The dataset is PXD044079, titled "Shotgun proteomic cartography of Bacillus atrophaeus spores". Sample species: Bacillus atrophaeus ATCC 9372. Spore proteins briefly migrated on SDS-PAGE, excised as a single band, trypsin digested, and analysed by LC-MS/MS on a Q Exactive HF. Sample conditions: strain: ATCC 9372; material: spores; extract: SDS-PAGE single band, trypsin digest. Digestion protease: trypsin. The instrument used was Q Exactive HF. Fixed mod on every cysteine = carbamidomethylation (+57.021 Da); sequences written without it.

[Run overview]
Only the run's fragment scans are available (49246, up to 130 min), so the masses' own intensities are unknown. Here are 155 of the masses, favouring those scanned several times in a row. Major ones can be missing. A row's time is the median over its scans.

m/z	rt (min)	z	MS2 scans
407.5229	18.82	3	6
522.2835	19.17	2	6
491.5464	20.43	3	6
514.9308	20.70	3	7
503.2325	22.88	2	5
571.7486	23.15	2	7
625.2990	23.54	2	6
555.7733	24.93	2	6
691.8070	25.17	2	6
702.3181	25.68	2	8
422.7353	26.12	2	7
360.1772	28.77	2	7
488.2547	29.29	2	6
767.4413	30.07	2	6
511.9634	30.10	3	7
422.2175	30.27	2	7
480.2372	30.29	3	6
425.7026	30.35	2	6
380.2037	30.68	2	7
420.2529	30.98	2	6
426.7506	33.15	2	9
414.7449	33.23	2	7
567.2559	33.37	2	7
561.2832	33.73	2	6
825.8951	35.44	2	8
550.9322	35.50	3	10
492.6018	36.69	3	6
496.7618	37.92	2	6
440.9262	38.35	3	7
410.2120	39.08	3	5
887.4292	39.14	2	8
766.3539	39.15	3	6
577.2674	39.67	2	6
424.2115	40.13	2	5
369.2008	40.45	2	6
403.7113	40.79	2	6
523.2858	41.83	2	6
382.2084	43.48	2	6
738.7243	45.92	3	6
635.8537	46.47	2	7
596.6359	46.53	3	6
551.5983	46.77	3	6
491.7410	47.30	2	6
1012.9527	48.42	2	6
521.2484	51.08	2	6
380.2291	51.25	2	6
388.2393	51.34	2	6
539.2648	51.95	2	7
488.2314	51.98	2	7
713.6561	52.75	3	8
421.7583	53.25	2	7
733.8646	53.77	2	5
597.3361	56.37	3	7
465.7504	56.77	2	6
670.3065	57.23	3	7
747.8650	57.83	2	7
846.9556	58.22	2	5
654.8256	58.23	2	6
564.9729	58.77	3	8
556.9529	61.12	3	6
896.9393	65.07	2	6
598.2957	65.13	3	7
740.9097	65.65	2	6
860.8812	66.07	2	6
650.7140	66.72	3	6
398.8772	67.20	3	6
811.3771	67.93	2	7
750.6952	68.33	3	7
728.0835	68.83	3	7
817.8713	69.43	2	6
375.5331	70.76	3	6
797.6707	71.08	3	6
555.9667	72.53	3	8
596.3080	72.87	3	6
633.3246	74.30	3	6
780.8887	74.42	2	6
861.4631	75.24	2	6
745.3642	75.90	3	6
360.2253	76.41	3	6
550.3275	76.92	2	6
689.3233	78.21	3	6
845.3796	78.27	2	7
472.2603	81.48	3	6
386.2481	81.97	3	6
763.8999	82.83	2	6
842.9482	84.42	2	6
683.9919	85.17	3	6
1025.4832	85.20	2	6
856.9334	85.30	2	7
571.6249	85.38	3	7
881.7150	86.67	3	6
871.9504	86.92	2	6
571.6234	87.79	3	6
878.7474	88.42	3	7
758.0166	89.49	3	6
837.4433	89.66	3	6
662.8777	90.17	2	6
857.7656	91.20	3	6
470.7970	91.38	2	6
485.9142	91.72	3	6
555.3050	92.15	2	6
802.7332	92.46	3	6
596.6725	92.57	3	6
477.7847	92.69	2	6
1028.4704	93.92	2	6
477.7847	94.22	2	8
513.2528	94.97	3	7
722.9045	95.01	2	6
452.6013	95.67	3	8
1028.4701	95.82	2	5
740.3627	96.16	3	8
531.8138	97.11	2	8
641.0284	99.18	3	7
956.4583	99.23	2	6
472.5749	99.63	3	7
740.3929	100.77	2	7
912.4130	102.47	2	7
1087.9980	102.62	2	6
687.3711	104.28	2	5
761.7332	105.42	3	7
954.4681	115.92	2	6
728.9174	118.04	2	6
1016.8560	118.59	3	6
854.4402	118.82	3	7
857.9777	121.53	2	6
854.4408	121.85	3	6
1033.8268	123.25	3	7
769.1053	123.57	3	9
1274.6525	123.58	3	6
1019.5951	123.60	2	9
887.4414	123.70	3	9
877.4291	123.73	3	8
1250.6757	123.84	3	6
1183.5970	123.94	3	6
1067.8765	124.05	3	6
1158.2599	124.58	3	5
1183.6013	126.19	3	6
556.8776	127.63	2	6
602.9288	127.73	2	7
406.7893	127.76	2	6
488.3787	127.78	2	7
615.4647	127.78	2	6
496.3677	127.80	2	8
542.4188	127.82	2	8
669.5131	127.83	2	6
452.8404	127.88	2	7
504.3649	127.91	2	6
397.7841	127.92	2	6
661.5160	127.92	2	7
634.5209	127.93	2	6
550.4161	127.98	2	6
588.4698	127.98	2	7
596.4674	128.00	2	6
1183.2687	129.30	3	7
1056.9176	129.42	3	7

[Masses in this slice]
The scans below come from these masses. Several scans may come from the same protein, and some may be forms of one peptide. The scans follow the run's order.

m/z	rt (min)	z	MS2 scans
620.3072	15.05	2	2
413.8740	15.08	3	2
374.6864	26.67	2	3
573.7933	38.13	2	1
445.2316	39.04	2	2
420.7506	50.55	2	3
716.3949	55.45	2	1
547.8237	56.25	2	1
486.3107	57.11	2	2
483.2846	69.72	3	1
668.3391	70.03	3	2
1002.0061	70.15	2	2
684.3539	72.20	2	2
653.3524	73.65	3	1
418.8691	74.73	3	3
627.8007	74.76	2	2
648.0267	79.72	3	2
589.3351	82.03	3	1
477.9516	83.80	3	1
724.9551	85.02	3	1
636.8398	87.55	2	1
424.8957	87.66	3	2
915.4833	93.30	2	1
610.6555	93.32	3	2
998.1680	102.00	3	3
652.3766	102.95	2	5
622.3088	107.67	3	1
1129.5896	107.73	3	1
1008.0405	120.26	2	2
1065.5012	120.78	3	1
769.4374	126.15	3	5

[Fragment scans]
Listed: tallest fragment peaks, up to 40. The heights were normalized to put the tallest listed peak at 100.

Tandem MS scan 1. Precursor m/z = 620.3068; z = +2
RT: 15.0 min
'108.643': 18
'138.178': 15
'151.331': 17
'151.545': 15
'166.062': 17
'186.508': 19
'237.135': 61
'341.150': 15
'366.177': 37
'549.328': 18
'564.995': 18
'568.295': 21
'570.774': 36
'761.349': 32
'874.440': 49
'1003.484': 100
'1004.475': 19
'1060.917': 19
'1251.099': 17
Peptide: VHELSGGEQQR
Estimated probability: 0.90
Not ruled out: none
Protein: ABC transporter domain-containing protein (BATR1942_20275, A0ABM5M4A2)
Annotated peaks:
| m/z | ion |
|---|---|
| 237.135 | b2 |
| 366.177 | b3 |
| 570.774 | y10^2 |
| 761.349 | y7 |
| 874.440 | y8 |
| 1003.484 | y9 |

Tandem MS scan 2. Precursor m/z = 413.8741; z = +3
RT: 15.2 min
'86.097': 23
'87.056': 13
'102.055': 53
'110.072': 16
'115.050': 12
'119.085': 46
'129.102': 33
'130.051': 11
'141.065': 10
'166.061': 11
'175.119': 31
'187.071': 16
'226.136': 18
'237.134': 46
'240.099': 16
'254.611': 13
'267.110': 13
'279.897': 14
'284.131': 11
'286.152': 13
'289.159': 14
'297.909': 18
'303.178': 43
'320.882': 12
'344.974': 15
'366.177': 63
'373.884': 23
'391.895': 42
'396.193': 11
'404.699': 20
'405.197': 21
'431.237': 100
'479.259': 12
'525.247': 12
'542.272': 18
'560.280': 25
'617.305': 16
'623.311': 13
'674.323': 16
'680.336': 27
Peptide: VHELSGGEQQR
Estimated probability: 0.99
Not ruled out: none
Protein: ABC transporter domain-containing protein (BATR1942_20275, A0ABM5M4A2)
Annotated peaks:
| m/z | ion |
|---|---|
| 86.097 | Imm-L/I |
| 87.056 | int(GG-28) |
| 102.055 | Imm-E |
| 110.072 | Imm-H |
| 115.050 | int(GG) |
| 175.119 | y1 |
| 187.071 | int(GE) |
| 237.134 | b2 |
| 267.110 | int(HE) |
| 286.152 | y2-17 |
| 303.178 | y2 |
| 366.177 | b3 |
| 396.193 | b8-18^2 |
| 405.197 | b8^2 |
| 431.237 | y3 |
| 479.259 | b4 |
| 542.272 | y4-18 |
| 560.280 | y4 |
| 617.305 | y5 |
| 623.311 | b6 |
| 674.323 | y6 |
| 680.336 | b7 |

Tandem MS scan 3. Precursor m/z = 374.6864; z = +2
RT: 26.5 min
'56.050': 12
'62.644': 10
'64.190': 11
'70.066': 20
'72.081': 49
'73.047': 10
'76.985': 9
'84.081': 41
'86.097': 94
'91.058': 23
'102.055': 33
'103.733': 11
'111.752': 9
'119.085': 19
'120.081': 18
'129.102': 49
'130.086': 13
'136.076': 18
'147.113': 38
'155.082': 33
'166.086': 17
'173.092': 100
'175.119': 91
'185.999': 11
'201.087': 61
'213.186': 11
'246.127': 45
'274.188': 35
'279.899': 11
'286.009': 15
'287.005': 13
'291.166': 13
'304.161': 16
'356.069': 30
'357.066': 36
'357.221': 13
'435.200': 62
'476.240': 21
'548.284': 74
Peptide: no peptide assigned

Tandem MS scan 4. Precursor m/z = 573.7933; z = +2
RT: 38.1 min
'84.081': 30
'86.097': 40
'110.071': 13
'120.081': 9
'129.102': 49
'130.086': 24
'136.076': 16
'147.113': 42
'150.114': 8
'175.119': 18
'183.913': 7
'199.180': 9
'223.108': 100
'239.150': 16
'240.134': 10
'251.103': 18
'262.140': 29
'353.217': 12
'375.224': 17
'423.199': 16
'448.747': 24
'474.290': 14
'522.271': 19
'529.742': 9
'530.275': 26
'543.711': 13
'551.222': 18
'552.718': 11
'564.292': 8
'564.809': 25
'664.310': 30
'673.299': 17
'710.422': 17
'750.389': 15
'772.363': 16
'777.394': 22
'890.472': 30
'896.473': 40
Peptide: SYGEHVVLDK
Estimated probability: 0.99
Not ruled out: none
Protein: ABC transporter domain-containing protein (BATR1942_20275, A0ABM5M4A2)
Annotated peaks:
| m/z | ion |
|---|---|
| 84.081 | Imm-K-17 |
| 86.097 | Imm-L/I |
| 110.071 | Imm-H |
| 129.102 | y1-18 |
| 130.086 | y1-17 |
| 136.076 | Imm-Y |
| 147.113 | y1 |
| 223.108 | a2 |
| 251.103 | b2 |
| 262.140 | y2 |
| 375.224 | y3 |
| 423.199 | int(GEHV) |
| 448.747 | y8^2 |
| 474.290 | y4 |
| 530.275 | y9^2 |
| 673.299 | b6 |
| 710.422 | y6 |
| 772.363 | b7 |
| 896.473 | y8 |
Likely interfering peptide: QKLLIECSR (2+), giving y1 175.119, y4 551.222, y5 664.310, y6 777.394, y7 890.472

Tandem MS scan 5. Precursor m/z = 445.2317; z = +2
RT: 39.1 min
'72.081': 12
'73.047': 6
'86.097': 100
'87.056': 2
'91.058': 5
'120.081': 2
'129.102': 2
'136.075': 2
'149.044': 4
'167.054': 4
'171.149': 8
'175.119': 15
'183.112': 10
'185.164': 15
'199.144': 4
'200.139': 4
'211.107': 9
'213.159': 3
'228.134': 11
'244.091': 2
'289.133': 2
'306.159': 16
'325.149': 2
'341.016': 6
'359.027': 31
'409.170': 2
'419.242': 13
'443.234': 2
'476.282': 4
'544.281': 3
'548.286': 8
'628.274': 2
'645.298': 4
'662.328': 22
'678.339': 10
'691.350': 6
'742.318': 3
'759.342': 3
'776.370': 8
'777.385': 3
Peptide: LNNEIMR
Estimated probability: 0.99
Not ruled out: none
Protein: Hydrolase (BATR1942_03085, A0ABN3Z6U3)
Annotated peaks:
| m/z | ion |
|---|---|
| 86.097 | Imm-L/I |
| 87.056 | Imm-N |
| 175.119 | y1 |
| 200.139 | a2 |
| 211.107 | b2-17 |
| 228.134 | b2 |
| 244.091 | int(NE) |
| 289.133 | y2-17 |
| 306.159 | y2 |
| 325.149 | b3-17 |
| 419.242 | y3 |
| 548.286 | y4 |
| 645.298 | y5-17 |
| 662.328 | y5 |
| 759.342 | y6-17 |
| 776.370 | y6 |

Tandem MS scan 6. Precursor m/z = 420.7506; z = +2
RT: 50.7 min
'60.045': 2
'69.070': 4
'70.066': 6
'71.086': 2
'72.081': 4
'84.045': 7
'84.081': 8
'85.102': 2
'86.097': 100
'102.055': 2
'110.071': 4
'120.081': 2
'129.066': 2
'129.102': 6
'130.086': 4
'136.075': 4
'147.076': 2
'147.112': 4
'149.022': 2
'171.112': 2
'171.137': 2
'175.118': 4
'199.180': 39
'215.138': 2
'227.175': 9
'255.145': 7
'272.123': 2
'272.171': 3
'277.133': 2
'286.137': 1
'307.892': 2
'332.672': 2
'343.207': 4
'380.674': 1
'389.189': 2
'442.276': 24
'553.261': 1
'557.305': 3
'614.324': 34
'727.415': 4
Peptide: ILGDVAPR
Estimated probability: 0.99
Not ruled out: none
Protein: ABC transporter domain-containing protein (BATR1942_20275, A0ABM5M4A2)
Annotated peaks:
| m/z | ion |
|---|---|
| 70.066 | Imm-P |
| 72.081 | Imm-V |
| 86.097 | Imm-L/I |
| 171.112 | int(LG) |
| 175.118 | y1 |
| 199.180 | a2 |
| 227.175 | b2 |
| 255.145 | y2-17 |
| 272.123 | int(GDV) |
| 272.171 | y2 |
| 286.137 | int(LGD) |
| 343.207 | y3 |
| 442.276 | y4 |
| 557.305 | y5 |
| 614.324 | y6 |
| 727.415 | y7 |

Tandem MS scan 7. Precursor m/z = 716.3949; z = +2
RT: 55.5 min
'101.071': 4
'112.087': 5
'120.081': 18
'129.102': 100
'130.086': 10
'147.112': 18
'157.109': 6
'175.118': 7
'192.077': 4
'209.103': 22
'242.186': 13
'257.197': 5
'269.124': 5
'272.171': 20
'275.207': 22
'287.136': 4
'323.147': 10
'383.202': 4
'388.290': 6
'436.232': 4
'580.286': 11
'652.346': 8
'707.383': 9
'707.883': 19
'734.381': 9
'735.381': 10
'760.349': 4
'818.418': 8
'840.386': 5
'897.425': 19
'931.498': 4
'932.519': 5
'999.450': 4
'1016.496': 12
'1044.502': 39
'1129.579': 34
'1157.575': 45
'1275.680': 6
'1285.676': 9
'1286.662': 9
Peptide: RPYYPYGFLKK
Estimated probability: 0.99
Not ruled out: none
Protein: Hydrolase (BATR1942_03085, A0ABN3Z6U3)
Annotated peaks:
| m/z | ion |
|---|---|
| 112.087 | Imm-R-17 |
| 120.081 | Imm-F |
| 129.102 | y1-18 |
| 130.086 | y1-17 |
| 147.112 | y1 |
| 242.186 | int(LK) |
| 257.197 | y2-18 |
| 275.207 | y2 |
| 388.290 | y3 |
| 580.286 | b4 |
| 707.383 | parent-18^2 |
| 707.883 | parent-17^2 |
| 897.425 | b7 |
| 1016.496 | a8 |
| 1044.502 | b8 |
| 1129.579 | a9 |
| 1157.575 | b9 |
| 1275.680 | y10 |
| 1285.676 | b10 |

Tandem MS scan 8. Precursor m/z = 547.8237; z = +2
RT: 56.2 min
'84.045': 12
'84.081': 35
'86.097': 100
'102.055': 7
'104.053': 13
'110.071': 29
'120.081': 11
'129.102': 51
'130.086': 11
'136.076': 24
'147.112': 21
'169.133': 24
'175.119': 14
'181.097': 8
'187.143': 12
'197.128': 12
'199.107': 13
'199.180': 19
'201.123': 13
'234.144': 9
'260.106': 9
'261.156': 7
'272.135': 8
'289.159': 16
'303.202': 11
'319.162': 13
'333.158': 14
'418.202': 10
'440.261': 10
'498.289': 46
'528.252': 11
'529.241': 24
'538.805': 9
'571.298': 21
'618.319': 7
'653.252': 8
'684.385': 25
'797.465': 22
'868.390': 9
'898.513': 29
Peptide: VPTLIMHGVK
Estimated probability: 0.99
Not ruled out: none
Protein: Hydrolase (BATR1942_03085, A0ABN3Z6U3)
Annotated peaks:
| m/z | ion |
|---|---|
| 84.081 | Imm-K-17 |
| 86.097 | Imm-L/I |
| 104.053 | Imm-M |
| 110.071 | Imm-H |
| 129.102 | y1-18 |
| 130.086 | y1-17 |
| 147.112 | y1 |
| 169.133 | a2 |
| 181.097 | int(PT-18) |
| 197.128 | b2 |
| 199.107 | int(PT) |
| 303.202 | y3 |
| 440.261 | y4 |
| 498.289 | y9^2 |
| 571.298 | y5 |
| 684.385 | y6 |
| 797.465 | y7 |
| 898.513 | y8 |

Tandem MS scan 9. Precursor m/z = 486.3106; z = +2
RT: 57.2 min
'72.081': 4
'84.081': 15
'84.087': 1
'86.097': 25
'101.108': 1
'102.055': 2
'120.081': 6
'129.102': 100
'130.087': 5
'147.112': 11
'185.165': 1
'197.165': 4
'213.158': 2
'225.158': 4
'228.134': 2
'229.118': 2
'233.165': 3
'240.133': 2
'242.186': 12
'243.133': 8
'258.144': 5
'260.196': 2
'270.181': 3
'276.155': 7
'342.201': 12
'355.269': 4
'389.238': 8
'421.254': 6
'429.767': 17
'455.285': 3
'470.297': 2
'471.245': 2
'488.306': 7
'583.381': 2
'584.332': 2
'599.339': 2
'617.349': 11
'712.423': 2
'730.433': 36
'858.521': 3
Peptide: LKIEVLEK
Estimated probability: 0.99
Not ruled out: none
Protein: ABC transporter domain-containing protein (BATR1942_20275, A0ABM5M4A2)
Annotated peaks:
| m/z | ion |
|---|---|
| 72.081 | Imm-V |
| 84.081 | Imm-K-17 |
| 86.097 | Imm-L/I |
| 101.108 | Imm-K |
| 102.055 | Imm-E |
| 129.102 | y1-18 |
| 130.087 | y1-17 |
| 147.112 | y1 |
| 185.165 | int(VL-28) |
| 213.158 | int(VL) |
| 225.158 | b2-17 |
| 229.118 | int(EV) |
| 242.186 | b2 |
| 243.133 | int(IE) |
| 258.144 | y2-18 |
| 276.155 | y2 |
| 342.201 | int(IEV) |
| 355.269 | b3 |
| 389.238 | y3 |
| 421.254 | y7-17^2 |
| 429.767 | y7^2 |
| 455.285 | int(IEVL) |
| 470.297 | y4-18 |
| 471.245 | int(EVLE) |
| 488.306 | y4 |
| 583.381 | b5 |
| 599.339 | y5-18 |
| 617.349 | y5 |
| 712.423 | y6-18 |
| 730.433 | y6 |
| 858.521 | y7 |

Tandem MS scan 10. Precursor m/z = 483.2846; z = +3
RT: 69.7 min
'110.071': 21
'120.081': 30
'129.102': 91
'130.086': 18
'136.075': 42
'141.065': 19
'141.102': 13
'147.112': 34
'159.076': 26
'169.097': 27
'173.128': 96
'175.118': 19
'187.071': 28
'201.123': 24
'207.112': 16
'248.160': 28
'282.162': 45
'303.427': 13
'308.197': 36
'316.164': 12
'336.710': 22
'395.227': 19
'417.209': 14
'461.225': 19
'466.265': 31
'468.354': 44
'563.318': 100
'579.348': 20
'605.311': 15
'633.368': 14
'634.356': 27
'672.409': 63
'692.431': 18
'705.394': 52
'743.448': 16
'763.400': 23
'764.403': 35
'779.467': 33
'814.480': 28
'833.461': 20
Peptide: KLILM[Oxidation]GAAAPAFTK
Estimated probability: 0.99
Not ruled out: none
Protein: Hydrolase (BATR1942_03085, A0ABN3Z6U3)
Annotated peaks:
| m/z | ion |
|---|---|
| 120.081 | Imm-F |
| 129.102 | y1-18 |
| 130.086 | y1-17 |
| 141.102 | int(AP-28) |
| 147.112 | y1 |
| 169.097 | int(AP) |
| 248.160 | y2 |
| 282.162 | y5^2 |
| 308.197 | b5^2 |
| 316.164 | int(PAF) |
| 336.710 | b6^2 |
| 395.227 | y3 |
| 417.209 | int(PAFT) |
| 466.265 | y4 |
| 468.354 | b4 |
| 563.318 | y5 |
| 634.356 | y6 |
| 672.409 | b6 |
| 705.394 | y7 |
| 743.448 | b7 |
| 814.480 | b8 |

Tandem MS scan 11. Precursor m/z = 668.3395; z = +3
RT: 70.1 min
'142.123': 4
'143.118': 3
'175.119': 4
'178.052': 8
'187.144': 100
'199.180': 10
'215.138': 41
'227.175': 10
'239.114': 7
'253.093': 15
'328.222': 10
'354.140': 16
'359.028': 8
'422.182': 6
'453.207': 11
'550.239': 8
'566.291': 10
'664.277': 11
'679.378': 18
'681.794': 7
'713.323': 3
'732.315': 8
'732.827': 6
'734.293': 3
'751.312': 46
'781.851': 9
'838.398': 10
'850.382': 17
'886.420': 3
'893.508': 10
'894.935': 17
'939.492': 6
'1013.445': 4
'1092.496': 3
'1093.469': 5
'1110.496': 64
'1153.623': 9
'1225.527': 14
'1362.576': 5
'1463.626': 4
Peptide: TIIIVTHDPYVSNQCSR
Estimated probability: 0.99
Not ruled out: none
Protein: ABC transporter domain-containing protein (BATR1942_20275, A0ABM5M4A2)
Annotated peaks:
| m/z | ion |
|---|---|
| 175.119 | y1 |
| 187.144 | a2 |
| 199.180 | int(II-28) |
| 215.138 | b2 |
| 227.175 | int(II) |
| 239.114 | int(TH) |
| 253.093 | int(HD) |
| 328.222 | b3 |
| 354.140 | int(THD) |
| 422.182 | y3 |
| 453.207 | int(VTHD) |
| 550.239 | y4 |
| 664.277 | y5 |
| 681.794 | y11^2 |
| 732.315 | y12^2 |
| 734.293 | y6-17 |
| 751.312 | y6 |
| 781.851 | y13^2 |
| 838.398 | y14^2 |
| 850.382 | y7 |
| 886.420 | y15-17^2 |
| 893.508 | b8 |
| 894.935 | y15^2 |
| 1013.445 | y8 |
| 1092.496 | y9-18 |
| 1093.469 | y9-17 |
| 1110.496 | y9 |
| 1153.623 | b10 |
| 1225.527 | y10 |
| 1362.576 | y11 |
| 1463.626 | y12 |

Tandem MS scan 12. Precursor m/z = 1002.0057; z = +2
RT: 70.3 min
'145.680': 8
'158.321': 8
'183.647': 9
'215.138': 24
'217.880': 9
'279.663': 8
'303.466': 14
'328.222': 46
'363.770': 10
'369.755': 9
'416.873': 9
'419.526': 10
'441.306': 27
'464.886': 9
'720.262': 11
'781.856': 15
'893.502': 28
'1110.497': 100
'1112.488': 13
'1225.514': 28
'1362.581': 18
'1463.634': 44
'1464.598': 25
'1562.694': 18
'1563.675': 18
Same neutral mass as scan 11, at another charge and at about the same time. Shared peaks include scan 11's b2, b3, b8, y9, y10, y11, y12 and y13^2.
Peptide: TIIIVTHDPYVSNQCSR
Estimated probability: 0.90
Not ruled out: none
Protein: ABC transporter domain-containing protein (BATR1942_20275, A0ABM5M4A2)
Annotated peaks:
| m/z | ion |
|---|---|
| 215.138 | b2 |
| 328.222 | b3 |
| 441.306 | b4 |
| 781.856 | y13^2 |
| 893.502 | b8 |
| 1110.497 | y9 |
| 1225.514 | y10 |
| 1362.581 | y11 |
| 1463.634 | y12 |
| 1562.694 | y13 |

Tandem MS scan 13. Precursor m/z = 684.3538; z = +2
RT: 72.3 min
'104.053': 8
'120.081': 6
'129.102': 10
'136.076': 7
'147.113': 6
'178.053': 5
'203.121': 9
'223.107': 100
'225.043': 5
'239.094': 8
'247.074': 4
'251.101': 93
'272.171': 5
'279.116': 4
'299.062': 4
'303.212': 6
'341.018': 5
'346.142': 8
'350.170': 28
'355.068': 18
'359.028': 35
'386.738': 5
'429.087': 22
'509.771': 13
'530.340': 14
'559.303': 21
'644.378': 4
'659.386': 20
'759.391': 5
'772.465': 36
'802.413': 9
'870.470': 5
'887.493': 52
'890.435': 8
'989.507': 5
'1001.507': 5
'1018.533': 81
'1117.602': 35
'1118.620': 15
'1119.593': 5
Peptide: SYVMDLENIRK
Estimated probability: 0.99
Not ruled out: none
Protein: ABC transporter domain-containing protein (BATR1942_20275, A0ABM5M4A2)
Annotated peaks:
| m/z | ion |
|---|---|
| 104.053 | Imm-M |
| 129.102 | y1-18 |
| 136.076 | Imm-Y |
| 147.113 | y1 |
| 223.107 | a2 |
| 247.074 | int(MD) |
| 251.101 | b2 |
| 303.212 | y2 |
| 346.142 | int(VMD) |
| 350.170 | b3 |
| 386.738 | y6^2 |
| 509.771 | y8^2 |
| 530.340 | y4 |
| 559.303 | y9^2 |
| 659.386 | y5 |
| 772.465 | y6 |
| 870.470 | y7-17 |
| 887.493 | y7 |
| 1001.507 | y8-17 |
| 1018.533 | y8 |
| 1117.602 | y9 |

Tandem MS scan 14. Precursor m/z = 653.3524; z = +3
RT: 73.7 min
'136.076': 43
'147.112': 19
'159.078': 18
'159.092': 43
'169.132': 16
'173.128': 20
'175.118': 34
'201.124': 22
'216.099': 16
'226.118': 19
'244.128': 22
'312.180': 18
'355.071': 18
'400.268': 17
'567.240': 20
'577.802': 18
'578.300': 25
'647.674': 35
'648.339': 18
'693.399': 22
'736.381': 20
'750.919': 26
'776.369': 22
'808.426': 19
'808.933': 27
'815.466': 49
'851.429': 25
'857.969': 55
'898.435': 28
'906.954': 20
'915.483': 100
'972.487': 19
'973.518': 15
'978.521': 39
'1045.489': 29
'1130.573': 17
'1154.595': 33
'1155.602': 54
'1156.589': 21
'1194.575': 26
Peptide: KDVDDLIVQFRNDRPK
Estimated probability: 0.90
Not ruled out: none
Protein: Hydrolase (BATR1942_03085, A0ABN3Z6U3)
Annotated peaks:
| m/z | ion |
|---|---|
| 147.112 | y1 |
| 226.118 | b2-18 |
| 244.128 | b2 |
| 400.268 | y3 |
| 578.300 | b10-18^2 |
| 647.674 | parent-17^3 |
| 693.399 | y11^2 |
| 750.919 | y12^2 |
| 808.426 | y13^2 |
| 808.933 | y13^2 iso1 |
| 857.969 | y14^2 |
| 906.954 | y15-17^2 |
| 915.483 | y15^2 |
| 1155.602 | b10-18 |
| 1156.589 | b10-17 |

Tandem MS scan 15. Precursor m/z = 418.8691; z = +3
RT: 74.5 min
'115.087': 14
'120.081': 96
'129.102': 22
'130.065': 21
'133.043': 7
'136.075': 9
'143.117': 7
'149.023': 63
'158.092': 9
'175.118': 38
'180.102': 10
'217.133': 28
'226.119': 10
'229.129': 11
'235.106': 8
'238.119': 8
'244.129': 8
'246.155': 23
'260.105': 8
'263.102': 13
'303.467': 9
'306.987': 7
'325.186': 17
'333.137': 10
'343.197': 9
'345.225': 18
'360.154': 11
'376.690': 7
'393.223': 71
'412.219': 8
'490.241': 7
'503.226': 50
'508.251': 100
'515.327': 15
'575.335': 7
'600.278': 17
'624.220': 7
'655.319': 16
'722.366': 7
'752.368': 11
Peptide: DKVCPFDFAR
Estimated probability: 0.99
Not ruled out: none
Protein: Hydrolase (BATR1942_03085, A0ABN3Z6U3)
Annotated peaks:
| m/z | ion |
|---|---|
| 120.081 | Imm-F |
| 133.043 | Imm-C(cam) |
| 158.092 | y1-17 |
| 175.118 | y1 |
| 226.119 | b2-18 |
| 229.129 | y2-17 |
| 235.106 | int(FD-28) |
| 244.129 | b2 |
| 246.155 | y2 |
| 260.105 | int(VC) |
| 263.102 | int(FD) |
| 325.186 | b3-18 |
| 343.197 | b3 |
| 360.154 | int(PFD) |
| 376.690 | y6^2 |
| 393.223 | y3 |
| 490.241 | y4-18 |
| 503.226 | b4 |
| 508.251 | y4 |
| 600.278 | b5 |
| 655.319 | y5 |
| 752.368 | y6 |

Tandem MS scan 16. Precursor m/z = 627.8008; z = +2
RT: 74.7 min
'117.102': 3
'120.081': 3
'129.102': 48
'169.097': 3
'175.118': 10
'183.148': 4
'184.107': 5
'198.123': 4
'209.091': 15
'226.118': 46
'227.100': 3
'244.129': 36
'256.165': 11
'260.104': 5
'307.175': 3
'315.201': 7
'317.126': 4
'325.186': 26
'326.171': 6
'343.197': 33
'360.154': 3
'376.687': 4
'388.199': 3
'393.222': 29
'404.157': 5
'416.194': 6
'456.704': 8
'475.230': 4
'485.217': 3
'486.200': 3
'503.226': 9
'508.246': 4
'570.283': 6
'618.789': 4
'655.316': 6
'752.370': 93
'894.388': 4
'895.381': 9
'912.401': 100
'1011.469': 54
Same neutral mass as scan 15, in a different charge state and at about the same time. Recurring here: that scan's b3, b4, y1, y3, y4, y5, y6 and y6^2.
Peptide: DKVCPFDFAR
Estimated probability: 0.99
Not ruled out: none
Protein: Hydrolase (BATR1942_03085, A0ABN3Z6U3)
Annotated peaks:
| m/z | ion |
|---|---|
| 120.081 | Imm-F |
| 175.118 | y1 |
| 226.118 | b2-18 |
| 227.100 | b2-17 |
| 244.129 | b2 |
| 260.104 | int(VC) |
| 315.201 | a3 |
| 325.186 | b3-18 |
| 326.171 | b3-17 |
| 343.197 | b3 |
| 360.154 | int(PFD) |
| 376.687 | y6^2 |
| 388.199 | int(KVC) |
| 393.222 | y3 |
| 456.704 | y7^2 |
| 475.230 | a4 |
| 485.217 | b4-18 |
| 486.200 | b4-17 |
| 503.226 | b4 |
| 508.246 | y4 |
| 570.283 | y9^2 |
| 618.789 | parent-18^2 |
| 655.316 | y5 |
| 752.370 | y6 |
| 894.388 | y7-18 |
| 895.381 | y7-17 |
| 912.401 | y7 |
| 1011.469 | y8 |

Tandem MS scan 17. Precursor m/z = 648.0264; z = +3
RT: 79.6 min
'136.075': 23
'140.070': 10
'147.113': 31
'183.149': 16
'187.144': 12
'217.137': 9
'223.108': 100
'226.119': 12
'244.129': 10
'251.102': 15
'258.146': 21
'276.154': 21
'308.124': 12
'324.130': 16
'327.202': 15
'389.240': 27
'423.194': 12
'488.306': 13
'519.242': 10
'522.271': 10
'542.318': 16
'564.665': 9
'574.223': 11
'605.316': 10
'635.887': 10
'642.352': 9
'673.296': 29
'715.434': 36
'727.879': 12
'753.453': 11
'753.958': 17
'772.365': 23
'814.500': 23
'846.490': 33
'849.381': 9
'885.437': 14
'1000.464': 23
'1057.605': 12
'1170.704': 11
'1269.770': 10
Against scan 4, the neutral mass is about 795.49 Da heavier. Recurring here: that scan's b2, b6, b7 and y1. Shifted by that mass, divided by the ion's charge: scan 4's y2 to 1057.605 (y9 here), y3 to 1170.704 (y10 here), y4 to 1269.770 (y11 here), y8^2 to 846.490 (y15^2 here).
Peptide: SYGEHVVLDKVNIVIEK
Estimated probability: 0.99
Not ruled out: none
Protein: ABC transporter domain-containing protein (BATR1942_20275, A0ABM5M4A2)
Annotated peaks:
| m/z | ion |
|---|---|
| 136.075 | Imm-Y |
| 147.113 | y1 |
| 223.108 | a2 |
| 244.129 | int(DK) |
| 251.102 | b2 |
| 258.146 | y2-18 |
| 276.154 | y2 |
| 308.124 | b3 |
| 324.130 | int(GEH) |
| 327.202 | int(VNI) |
| 389.240 | y3 |
| 423.194 | int(GEHV) |
| 488.306 | y4 |
| 574.223 | b5 |
| 605.316 | b11-18^2 |
| 642.352 | parent-17^3 |
| 673.296 | b6 |
| 715.434 | y6 |
| 727.879 | b13^2 |
| 753.453 | y13^2 |
| 753.958 | y13^2 iso1 |
| 772.365 | b7 |
| 814.500 | y7 |
| 846.490 | y15^2 |
| 885.437 | b8 |
| 1000.464 | b9 |
| 1057.605 | y9 |
| 1170.704 | y10 |
| 1269.770 | y11 |

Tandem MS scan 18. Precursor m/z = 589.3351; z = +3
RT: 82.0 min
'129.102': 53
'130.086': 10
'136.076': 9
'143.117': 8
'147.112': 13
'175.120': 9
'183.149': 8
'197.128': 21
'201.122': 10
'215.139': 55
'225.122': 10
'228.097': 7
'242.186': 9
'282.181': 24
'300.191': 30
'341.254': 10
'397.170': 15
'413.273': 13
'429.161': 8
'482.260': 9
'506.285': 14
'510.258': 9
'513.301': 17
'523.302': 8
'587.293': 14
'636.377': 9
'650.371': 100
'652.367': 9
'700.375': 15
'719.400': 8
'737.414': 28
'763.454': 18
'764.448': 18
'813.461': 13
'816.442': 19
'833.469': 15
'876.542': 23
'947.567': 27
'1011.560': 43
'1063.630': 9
Peptide: ELGDIKVPTLIM[Oxidation]HGVK
Estimated probability: 0.90
Not ruled out: none
Protein: Hydrolase (BATR1942_03085, A0ABN3Z6U3)
Annotated peaks:
| m/z | ion |
|---|---|
| 129.102 | y1-18 |
| 130.086 | y1-17 |
| 147.112 | y1 |
| 215.139 | a2 |
| 225.122 | b2-18 |
| 341.254 | int(IKV) |
| 397.170 | b4-18 |
| 506.285 | y9^2 |
| 510.258 | b5-18 |
| 587.293 | y5 |
| 636.377 | y6-64 |
| 700.375 | y6 |
| 737.414 | b7-18 |
| 813.461 | y7 |
| 947.567 | y9-64 |
| 1011.560 | y9 |
Likely interfering peptide: ISVLIPQLHR (2+), giving y1 175.120, b2 201.122, b3 300.191, b4 413.273, y5 650.371, y6 763.454, y7 876.542

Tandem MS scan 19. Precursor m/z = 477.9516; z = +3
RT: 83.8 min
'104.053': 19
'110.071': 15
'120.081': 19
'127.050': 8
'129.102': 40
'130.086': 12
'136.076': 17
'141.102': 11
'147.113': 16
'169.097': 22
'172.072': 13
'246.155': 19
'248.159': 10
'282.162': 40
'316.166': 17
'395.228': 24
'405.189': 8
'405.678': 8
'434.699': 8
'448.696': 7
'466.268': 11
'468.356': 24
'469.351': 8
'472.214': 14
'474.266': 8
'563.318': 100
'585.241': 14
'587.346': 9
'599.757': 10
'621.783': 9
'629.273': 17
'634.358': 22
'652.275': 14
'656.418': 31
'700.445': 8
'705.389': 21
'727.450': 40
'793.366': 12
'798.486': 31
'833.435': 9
Compared with scan 10, the neutral mass is about 16.00 Da lighter. Shared peaks include that scan's y1, y2, y3, y4, y5, y5^2, y6 and y7. Shifted by that mass: that scan's b6 to 656.418, b7 to 727.450, b8 to 798.486.
Peptide: KLILMGAAAPAFTK
Estimated probability: 0.99
Not ruled out: none
Protein: Hydrolase (BATR1942_03085, A0ABN3Z6U3)
Annotated peaks:
| m/z | ion |
|---|---|
| 104.053 | Imm-M |
| 120.081 | Imm-F |
| 129.102 | y1-18 |
| 130.086 | y1-17 |
| 141.102 | int(AP-28) |
| 147.113 | y1 |
| 169.097 | int(AP) |
| 248.159 | y2 |
| 282.162 | y5^2 |
| 316.166 | int(PAF) |
| 395.228 | y3 |
| 466.268 | y4 |
| 468.356 | b4 |
| 563.318 | y5 |
| 634.358 | y6 |
| 656.418 | b6 |
| 705.389 | y7 |
| 727.450 | b7 |
| 798.486 | b8 |

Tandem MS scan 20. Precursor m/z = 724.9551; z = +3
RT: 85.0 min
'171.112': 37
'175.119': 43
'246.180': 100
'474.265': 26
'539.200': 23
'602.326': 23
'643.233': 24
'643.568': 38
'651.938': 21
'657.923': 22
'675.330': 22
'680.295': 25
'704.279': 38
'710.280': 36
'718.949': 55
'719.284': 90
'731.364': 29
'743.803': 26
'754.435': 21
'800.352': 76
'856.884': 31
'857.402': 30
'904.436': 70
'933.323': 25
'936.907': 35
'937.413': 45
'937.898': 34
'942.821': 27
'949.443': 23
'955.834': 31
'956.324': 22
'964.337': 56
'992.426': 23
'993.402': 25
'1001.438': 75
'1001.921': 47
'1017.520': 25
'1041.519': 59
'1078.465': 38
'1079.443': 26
Peptide: unknown

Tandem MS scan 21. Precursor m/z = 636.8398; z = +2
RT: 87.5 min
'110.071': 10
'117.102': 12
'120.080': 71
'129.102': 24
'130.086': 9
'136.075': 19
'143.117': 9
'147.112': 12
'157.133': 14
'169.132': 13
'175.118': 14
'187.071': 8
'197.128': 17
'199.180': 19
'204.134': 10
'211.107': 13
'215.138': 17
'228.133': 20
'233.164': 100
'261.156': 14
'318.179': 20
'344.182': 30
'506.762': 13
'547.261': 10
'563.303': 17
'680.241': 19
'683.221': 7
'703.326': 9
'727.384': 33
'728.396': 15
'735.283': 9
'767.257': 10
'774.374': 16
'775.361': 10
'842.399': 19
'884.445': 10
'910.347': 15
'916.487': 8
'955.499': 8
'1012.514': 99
Peptide: FIGIDFRGYGK
Estimated probability: 0.99
Not ruled out: none
Protein: Hydrolase (BATR1942_03085, A0ABN3Z6U3)
Annotated peaks:
| m/z | ion |
|---|---|
| 120.080 | Imm-F |
| 129.102 | y1-18 |
| 130.086 | y1-17 |
| 136.075 | Imm-Y |
| 147.112 | y1 |
| 204.134 | y2 |
| 233.164 | a2 |
| 261.156 | b2 |
| 318.179 | b3 |
| 506.762 | y9^2 |
| 563.303 | y10^2 |
| 727.384 | y6 |
| 955.499 | y8 |
| 1012.514 | y9 |

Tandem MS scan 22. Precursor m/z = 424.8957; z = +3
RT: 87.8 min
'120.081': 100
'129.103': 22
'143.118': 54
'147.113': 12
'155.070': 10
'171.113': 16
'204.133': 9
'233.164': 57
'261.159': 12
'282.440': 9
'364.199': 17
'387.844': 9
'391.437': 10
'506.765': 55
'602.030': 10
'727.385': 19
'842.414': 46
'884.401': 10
Same neutral mass as scan 21, at another charge and at about the same time. The peaks in common include scan 21's b2, y1, y2, y6 and y9^2.
Peptide: FIGIDFRGYGK
Estimated probability: 0.99
Not ruled out: none
Protein: Hydrolase (BATR1942_03085, A0ABN3Z6U3)
Annotated peaks:
| m/z | ion |
|---|---|
| 120.081 | Imm-F |
| 129.103 | y1-18 |
| 143.118 | int(IG-28) |
| 147.113 | y1 |
| 171.113 | int(IG) |
| 204.133 | y2 |
| 233.164 | a2 |
| 261.159 | b2 |
| 364.199 | y6^2 |
| 506.765 | y9^2 |
| 727.385 | y6 |
| 842.414 | y7 |

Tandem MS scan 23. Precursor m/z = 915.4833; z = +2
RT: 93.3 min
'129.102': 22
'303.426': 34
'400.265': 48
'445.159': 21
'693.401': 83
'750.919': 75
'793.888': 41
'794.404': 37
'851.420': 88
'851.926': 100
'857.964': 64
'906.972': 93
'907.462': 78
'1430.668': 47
Against scan 14, the neutral mass is about 128.08 Da lighter. The peaks in common include that scan's y3, y11^2, y12^2 and y14^2.
Peptide: DVDDLIVQFRNDRPK
Estimated probability: 0.90
Not ruled out: none
Protein: Hydrolase (BATR1942_03085, A0ABN3Z6U3)
Annotated peaks:
| m/z | ion |
|---|---|
| 129.102 | y1-18 |
| 400.265 | y3 |
| 445.159 | b4 |
| 693.401 | y11^2 |
| 750.919 | y12^2 |
| 793.888 | b13^2 |
| 857.964 | y14^2 |
| 906.972 | parent-17^2 |
| 1430.668 | b12 |

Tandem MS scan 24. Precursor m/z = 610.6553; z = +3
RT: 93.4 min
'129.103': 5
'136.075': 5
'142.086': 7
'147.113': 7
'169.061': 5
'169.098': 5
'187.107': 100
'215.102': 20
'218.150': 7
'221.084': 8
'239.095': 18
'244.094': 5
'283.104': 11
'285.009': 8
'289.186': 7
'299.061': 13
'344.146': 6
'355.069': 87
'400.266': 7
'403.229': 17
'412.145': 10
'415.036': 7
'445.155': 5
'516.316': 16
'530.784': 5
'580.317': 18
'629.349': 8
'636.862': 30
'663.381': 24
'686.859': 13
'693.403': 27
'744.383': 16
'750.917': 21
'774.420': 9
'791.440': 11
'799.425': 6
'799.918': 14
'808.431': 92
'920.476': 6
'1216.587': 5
The same neutral mass as scan 23, at another charge and at about the same time. Shared peaks include scan 23's b4, y3, y11^2 and y12^2.
Peptide: DVDDLIVQFRNDRPK
Estimated probability: 0.99
Not ruled out: none
Protein: Hydrolase (BATR1942_03085, A0ABN3Z6U3)
Annotated peaks:
| m/z | ion |
|---|---|
| 129.103 | y1-18 |
| 147.113 | y1 |
| 187.107 | a2 |
| 215.102 | b2 |
| 344.146 | int(DDL) |
| 400.266 | y3 |
| 445.155 | b4 |
| 530.784 | y8^2 |
| 580.317 | y9^2 |
| 636.862 | y10^2 |
| 693.403 | y11^2 |
| 750.917 | y12^2 |
| 799.425 | y13-18^2 |
| 799.918 | y13-17^2 |
| 808.431 | y13^2 |

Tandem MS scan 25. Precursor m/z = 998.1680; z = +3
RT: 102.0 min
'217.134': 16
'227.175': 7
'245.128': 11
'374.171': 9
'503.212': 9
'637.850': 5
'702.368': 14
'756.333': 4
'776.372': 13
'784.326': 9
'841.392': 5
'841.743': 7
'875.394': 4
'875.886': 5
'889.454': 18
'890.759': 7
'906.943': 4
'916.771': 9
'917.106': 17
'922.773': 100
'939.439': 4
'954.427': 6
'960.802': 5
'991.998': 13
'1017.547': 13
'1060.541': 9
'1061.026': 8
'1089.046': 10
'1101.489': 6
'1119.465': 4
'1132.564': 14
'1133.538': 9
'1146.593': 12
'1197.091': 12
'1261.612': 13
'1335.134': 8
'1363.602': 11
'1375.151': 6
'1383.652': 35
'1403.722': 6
Peptide: LIPFEESGHGLFFDEKEKLNNEIMR
Estimated probability: 0.99
Not ruled out: none
Protein: Hydrolase (BATR1942_03085, A0ABN3Z6U3)
Annotated peaks:
| m/z | ion |
|---|---|
| 217.134 | int(PF-28) |
| 227.175 | b2 |
| 245.128 | int(PF) |
| 374.171 | int(PFE) |
| 503.212 | int(PFEE) |
| 637.850 | y10^2 |
| 702.368 | y11^2 |
| 776.372 | y6 |
| 889.454 | y7 |
| 906.943 | y14^2 |
| 922.773 | y23^3 |
| 991.998 | y16^2 |
| 1017.547 | y8 |
| 1060.541 | y17^2 |
| 1089.046 | y18^2 |
| 1132.564 | y19^2 |
| 1146.593 | y9 |
| 1197.091 | y20^2 |
| 1261.612 | y21^2 |
| 1335.134 | y22^2 |
| 1375.151 | y23-17^2 |
| 1383.652 | y23^2 |
| 1403.722 | y11 |

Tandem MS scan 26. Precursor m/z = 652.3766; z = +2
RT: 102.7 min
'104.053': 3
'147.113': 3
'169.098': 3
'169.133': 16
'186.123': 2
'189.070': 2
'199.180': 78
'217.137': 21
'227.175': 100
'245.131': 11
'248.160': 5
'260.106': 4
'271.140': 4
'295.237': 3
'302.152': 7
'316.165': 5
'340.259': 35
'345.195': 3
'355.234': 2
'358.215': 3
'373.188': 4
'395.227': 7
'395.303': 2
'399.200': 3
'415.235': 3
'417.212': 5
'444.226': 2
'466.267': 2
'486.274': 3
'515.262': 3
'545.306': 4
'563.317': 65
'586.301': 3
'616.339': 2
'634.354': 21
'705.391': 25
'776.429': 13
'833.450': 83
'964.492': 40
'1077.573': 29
Against scan 19, the neutral mass is about 128.09 Da lighter. Recurring here: scan 19's y1, y2, y3, y4, y5, y6 and y7. Shifted by that mass: that scan's b4 to 340.259 (b3 here).
Peptide: LILMGAAAPAFTK
Estimated probability: 0.99
Not ruled out: none
Protein: Hydrolase (BATR1942_03085, A0ABN3Z6U3)
Annotated peaks:
| m/z | ion |
|---|---|
| 104.053 | Imm-M |
| 147.113 | y1 |
| 169.098 | int(AP) |
| 189.070 | int(MG) |
| 199.180 | a2 |
| 217.137 | int(LM-28) |
| 227.175 | b2 |
| 245.131 | int(LM) |
| 248.160 | y2 |
| 260.106 | int(MGA) |
| 271.140 | int(GAAA) |
| 302.152 | int(LMG) |
| 316.165 | int(PAF) |
| 340.259 | b3 |
| 358.215 | int(ILM) |
| 373.188 | int(LMGA) |
| 395.227 | y3 |
| 415.235 | int(ILMG) |
| 417.212 | int(PAFT) |
| 466.267 | y4 |
| 545.306 | y5-18 |
| 563.317 | y5 |
| 616.339 | y6-18 |
| 634.354 | y6 |
| 705.391 | y7 |
| 776.429 | y8 |
| 833.450 | y9 |
| 964.492 | y10 |
| 1077.573 | y11 |

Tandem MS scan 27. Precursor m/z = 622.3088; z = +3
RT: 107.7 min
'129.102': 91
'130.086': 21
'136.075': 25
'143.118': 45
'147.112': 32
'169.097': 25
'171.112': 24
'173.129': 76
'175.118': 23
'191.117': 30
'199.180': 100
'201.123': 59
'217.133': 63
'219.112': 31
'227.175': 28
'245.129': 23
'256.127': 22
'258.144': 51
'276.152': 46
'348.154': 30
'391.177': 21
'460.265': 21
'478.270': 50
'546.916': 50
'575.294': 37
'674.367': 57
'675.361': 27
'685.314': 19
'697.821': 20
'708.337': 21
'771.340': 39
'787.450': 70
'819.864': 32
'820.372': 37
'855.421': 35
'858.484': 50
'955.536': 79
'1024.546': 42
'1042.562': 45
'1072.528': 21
Compared with scan 25, the neutral mass is about 1127.58 Da lighter. The peaks in common include scan 25's b2. Shifted by that mass, divided by the ion's charge: scan 25's y11 to 276.152 (y2 here), y21^2 to 697.821 (y12^2 here), y22^2 to 771.340 (y13^2 here), y23^2 to 819.864 (y14^2 here), y23^3 to 546.916 (y14^3 here).
Peptide: LIPFEESGHGLFFDEK
Estimated probability: 0.99
Not ruled out: none
Protein: Hydrolase (BATR1942_03085, A0ABN3Z6U3)
Annotated peaks:
| m/z | ion |
|---|---|
| 129.102 | y1-18 |
| 130.086 | y1-17 |
| 147.112 | y1 |
| 199.180 | a2 |
| 227.175 | b2 |
| 258.144 | y2-18 |
| 276.152 | y2 |
| 391.177 | y3 |
| 546.916 | y14^3 |
| 685.314 | y5 |
| 697.821 | y12^2 |
| 771.340 | y13^2 |
| 819.864 | y14^2 |
| 820.372 | y14^2 iso1 |
| 855.421 | y7 |
Likely interfering peptide: SLSPALVDVWR (2+), giving y1 175.118, b2 201.123, y3 460.265, y4 575.294, y8 955.536, y9 1042.562

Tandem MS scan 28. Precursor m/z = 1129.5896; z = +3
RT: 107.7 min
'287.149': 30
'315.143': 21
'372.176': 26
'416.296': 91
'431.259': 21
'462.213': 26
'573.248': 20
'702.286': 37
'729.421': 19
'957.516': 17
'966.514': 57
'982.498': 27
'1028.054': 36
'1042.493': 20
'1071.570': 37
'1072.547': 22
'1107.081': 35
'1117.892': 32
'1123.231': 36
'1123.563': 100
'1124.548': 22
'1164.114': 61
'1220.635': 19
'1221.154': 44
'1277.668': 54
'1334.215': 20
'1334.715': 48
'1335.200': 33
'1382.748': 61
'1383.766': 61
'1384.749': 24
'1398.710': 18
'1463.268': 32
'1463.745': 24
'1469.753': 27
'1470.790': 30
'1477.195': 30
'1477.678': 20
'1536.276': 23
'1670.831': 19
Peptide: QWFQELNLNASPYGTIHSAIALRDEDLRK isolated at M+1
Estimated probability: 0.90
Not ruled out: none
Protein: Hydrolase (BATR1942_03085, A0ABN3Z6U3)
Annotated peaks:
| m/z | ion |
|---|---|
| 287.149 | a2 |
| 315.143 | b2 |
| 416.296 | y3 |
| 462.213 | b3 |
| 573.248 | b4-17 |
| 702.286 | b5-17 |
| 1028.054 | y18^2 |
| 1042.493 | b8-17 |
| 1071.570 | y19^2 |
| 1107.081 | y20^2 |
| 1123.231 | parent-18^3 |
| 1123.563 | parent-17^3 |
| 1164.114 | y21^2 |
| 1220.635 | y22^2 |
| 1277.668 | y23^2 |
| 1334.215 | y24^2 |
| 1334.715 | y24^2 iso1 |
| 1398.710 | y25^2 |
| 1477.195 | b26-17^2 |
| 1536.276 | y27^2 |

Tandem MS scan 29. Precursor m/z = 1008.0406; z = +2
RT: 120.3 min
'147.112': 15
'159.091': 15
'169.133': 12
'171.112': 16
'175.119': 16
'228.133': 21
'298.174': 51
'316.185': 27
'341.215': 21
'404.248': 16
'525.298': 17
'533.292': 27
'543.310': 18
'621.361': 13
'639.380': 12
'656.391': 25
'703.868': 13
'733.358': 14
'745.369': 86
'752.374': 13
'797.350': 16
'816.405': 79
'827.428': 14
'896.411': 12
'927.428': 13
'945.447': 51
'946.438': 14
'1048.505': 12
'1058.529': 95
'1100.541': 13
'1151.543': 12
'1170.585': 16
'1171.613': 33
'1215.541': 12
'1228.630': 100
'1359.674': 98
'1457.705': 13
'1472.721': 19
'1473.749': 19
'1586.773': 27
Peptide: TTILNIMGILEAPDEGTVK
Estimated probability: 0.99
Not ruled out: none
Protein: ABC transporter domain-containing protein (BATR1942_20275, A0ABM5M4A2)
Annotated peaks:
| m/z | ion |
|---|---|
| 147.112 | y1 |
| 171.112 | int(GI) |
| 228.133 | int(LN) |
| 298.174 | b3-18 |
| 316.185 | b3 |
| 341.215 | int(ILN) |
| 404.248 | y4 |
| 525.298 | b5-18 |
| 533.292 | y5 |
| 543.310 | b5 |
| 656.391 | b6 |
| 745.369 | y7 |
| 816.405 | y8 |
| 827.428 | b8-17 |
| 927.428 | y9-18 |
| 945.447 | y9 |
| 1058.529 | y10 |
| 1171.613 | y11 |
| 1228.630 | y12 |
| 1359.674 | y13 |

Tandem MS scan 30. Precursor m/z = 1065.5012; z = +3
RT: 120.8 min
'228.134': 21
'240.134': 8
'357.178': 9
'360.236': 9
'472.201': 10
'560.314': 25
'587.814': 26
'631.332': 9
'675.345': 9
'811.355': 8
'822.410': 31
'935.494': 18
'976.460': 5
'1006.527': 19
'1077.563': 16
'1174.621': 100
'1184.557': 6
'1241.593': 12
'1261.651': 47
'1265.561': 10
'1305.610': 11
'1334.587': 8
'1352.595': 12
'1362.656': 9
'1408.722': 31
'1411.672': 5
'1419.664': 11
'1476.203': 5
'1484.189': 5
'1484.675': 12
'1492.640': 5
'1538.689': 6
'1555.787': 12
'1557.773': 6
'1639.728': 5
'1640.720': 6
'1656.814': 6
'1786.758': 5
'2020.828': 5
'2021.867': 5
Peptide: unassigned

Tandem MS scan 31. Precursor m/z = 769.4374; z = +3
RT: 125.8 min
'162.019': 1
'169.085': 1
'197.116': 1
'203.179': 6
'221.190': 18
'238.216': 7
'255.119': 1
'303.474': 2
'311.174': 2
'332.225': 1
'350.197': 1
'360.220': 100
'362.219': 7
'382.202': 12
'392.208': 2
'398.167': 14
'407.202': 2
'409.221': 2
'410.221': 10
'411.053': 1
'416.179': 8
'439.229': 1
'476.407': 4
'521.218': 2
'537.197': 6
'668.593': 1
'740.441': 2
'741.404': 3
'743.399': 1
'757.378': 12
Peptide: unassigned

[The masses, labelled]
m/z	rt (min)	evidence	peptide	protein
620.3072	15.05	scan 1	VHELSGGEQQR	ABC transporter domain-containing protein (A0ABM5M4A2)
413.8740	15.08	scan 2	VHELSGGEQQR	ABC transporter domain-containing protein (A0ABM5M4A2)
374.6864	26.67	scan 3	not assigned	-
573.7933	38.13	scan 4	SYGEHVVLDK	ABC transporter domain-containing protein (A0ABM5M4A2)
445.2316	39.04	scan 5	LNNEIMR	Hydrolase (A0ABN3Z6U3)
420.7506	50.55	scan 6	ILGDVAPR	ABC transporter domain-containing protein (A0ABM5M4A2)
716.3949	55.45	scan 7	RPYYPYGFLKK	Hydrolase (A0ABN3Z6U3)
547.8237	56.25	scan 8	VPTLIMHGVK	Hydrolase (A0ABN3Z6U3)
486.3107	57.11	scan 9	LKIEVLEK	ABC transporter domain-containing protein (A0ABM5M4A2)
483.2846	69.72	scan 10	KLILM[Oxidation]GAAAPAFTK	Hydrolase (A0ABN3Z6U3)
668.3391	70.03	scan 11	TIIIVTHDPYVSNQCSR	ABC transporter domain-containing protein (A0ABM5M4A2)
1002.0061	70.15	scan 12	TIIIVTHDPYVSNQCSR	ABC transporter domain-containing protein (A0ABM5M4A2)
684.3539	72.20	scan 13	SYVMDLENIRK	ABC transporter domain-containing protein (A0ABM5M4A2)
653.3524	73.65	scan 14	KDVDDLIVQFRNDRPK	Hydrolase (A0ABN3Z6U3)
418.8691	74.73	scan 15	DKVCPFDFAR	Hydrolase (A0ABN3Z6U3)
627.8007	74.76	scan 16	DKVCPFDFAR	Hydrolase (A0ABN3Z6U3)
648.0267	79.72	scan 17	SYGEHVVLDKVNIVIEK	ABC transporter domain-containing protein (A0ABM5M4A2)
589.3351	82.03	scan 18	ELGDIKVPTLIM[Oxidation]HGVK	Hydrolase (A0ABN3Z6U3)
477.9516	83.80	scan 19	KLILMGAAAPAFTK	Hydrolase (A0ABN3Z6U3)
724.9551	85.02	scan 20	not assigned	-
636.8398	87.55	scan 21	FIGIDFRGYGK	Hydrolase (A0ABN3Z6U3)
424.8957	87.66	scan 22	FIGIDFRGYGK	Hydrolase (A0ABN3Z6U3)
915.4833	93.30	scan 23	DVDDLIVQFRNDRPK	Hydrolase (A0ABN3Z6U3)
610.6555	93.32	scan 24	DVDDLIVQFRNDRPK	Hydrolase (A0ABN3Z6U3)
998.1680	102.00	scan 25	LIPFEESGHGLFFDEKEKLNNEIMR	Hydrolase (A0ABN3Z6U3)
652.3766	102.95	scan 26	LILMGAAAPAFTK	Hydrolase (A0ABN3Z6U3)
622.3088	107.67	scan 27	LIPFEESGHGLFFDEK	Hydrolase (A0ABN3Z6U3)
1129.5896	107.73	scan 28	QWFQELNLNASPYGTIHSAIALRDEDLRK isolated at M+1	Hydrolase (A0ABN3Z6U3)
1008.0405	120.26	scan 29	TTILNIMGILEAPDEGTVK	ABC transporter domain-containing protein (A0ABM5M4A2)
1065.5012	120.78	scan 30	not assigned	-
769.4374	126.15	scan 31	not assigned	-

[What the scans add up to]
- Scans 1, 2, 4, 6, 9, 11, 12, 13, 17 and 29: 8 peptides of ABC transporter domain-containing protein (BATR1942_20275, A0ABM5M4A2). These scans cover residues 2-29, 44-70, 120-127, 139-149 and 193-209 of its 214 residues.
- Scans 5, 7, 8, 10, 14, 15, 16, 18, 19, 21, 22, 23, 24, 25, 26, 27 and 28: 13 peptides of Hydrolase (BATR1942_03085, A0ABN3Z6U3). These scans cover residues 51-61, 116-155, 175-229 and 240-264 of its 267 residues.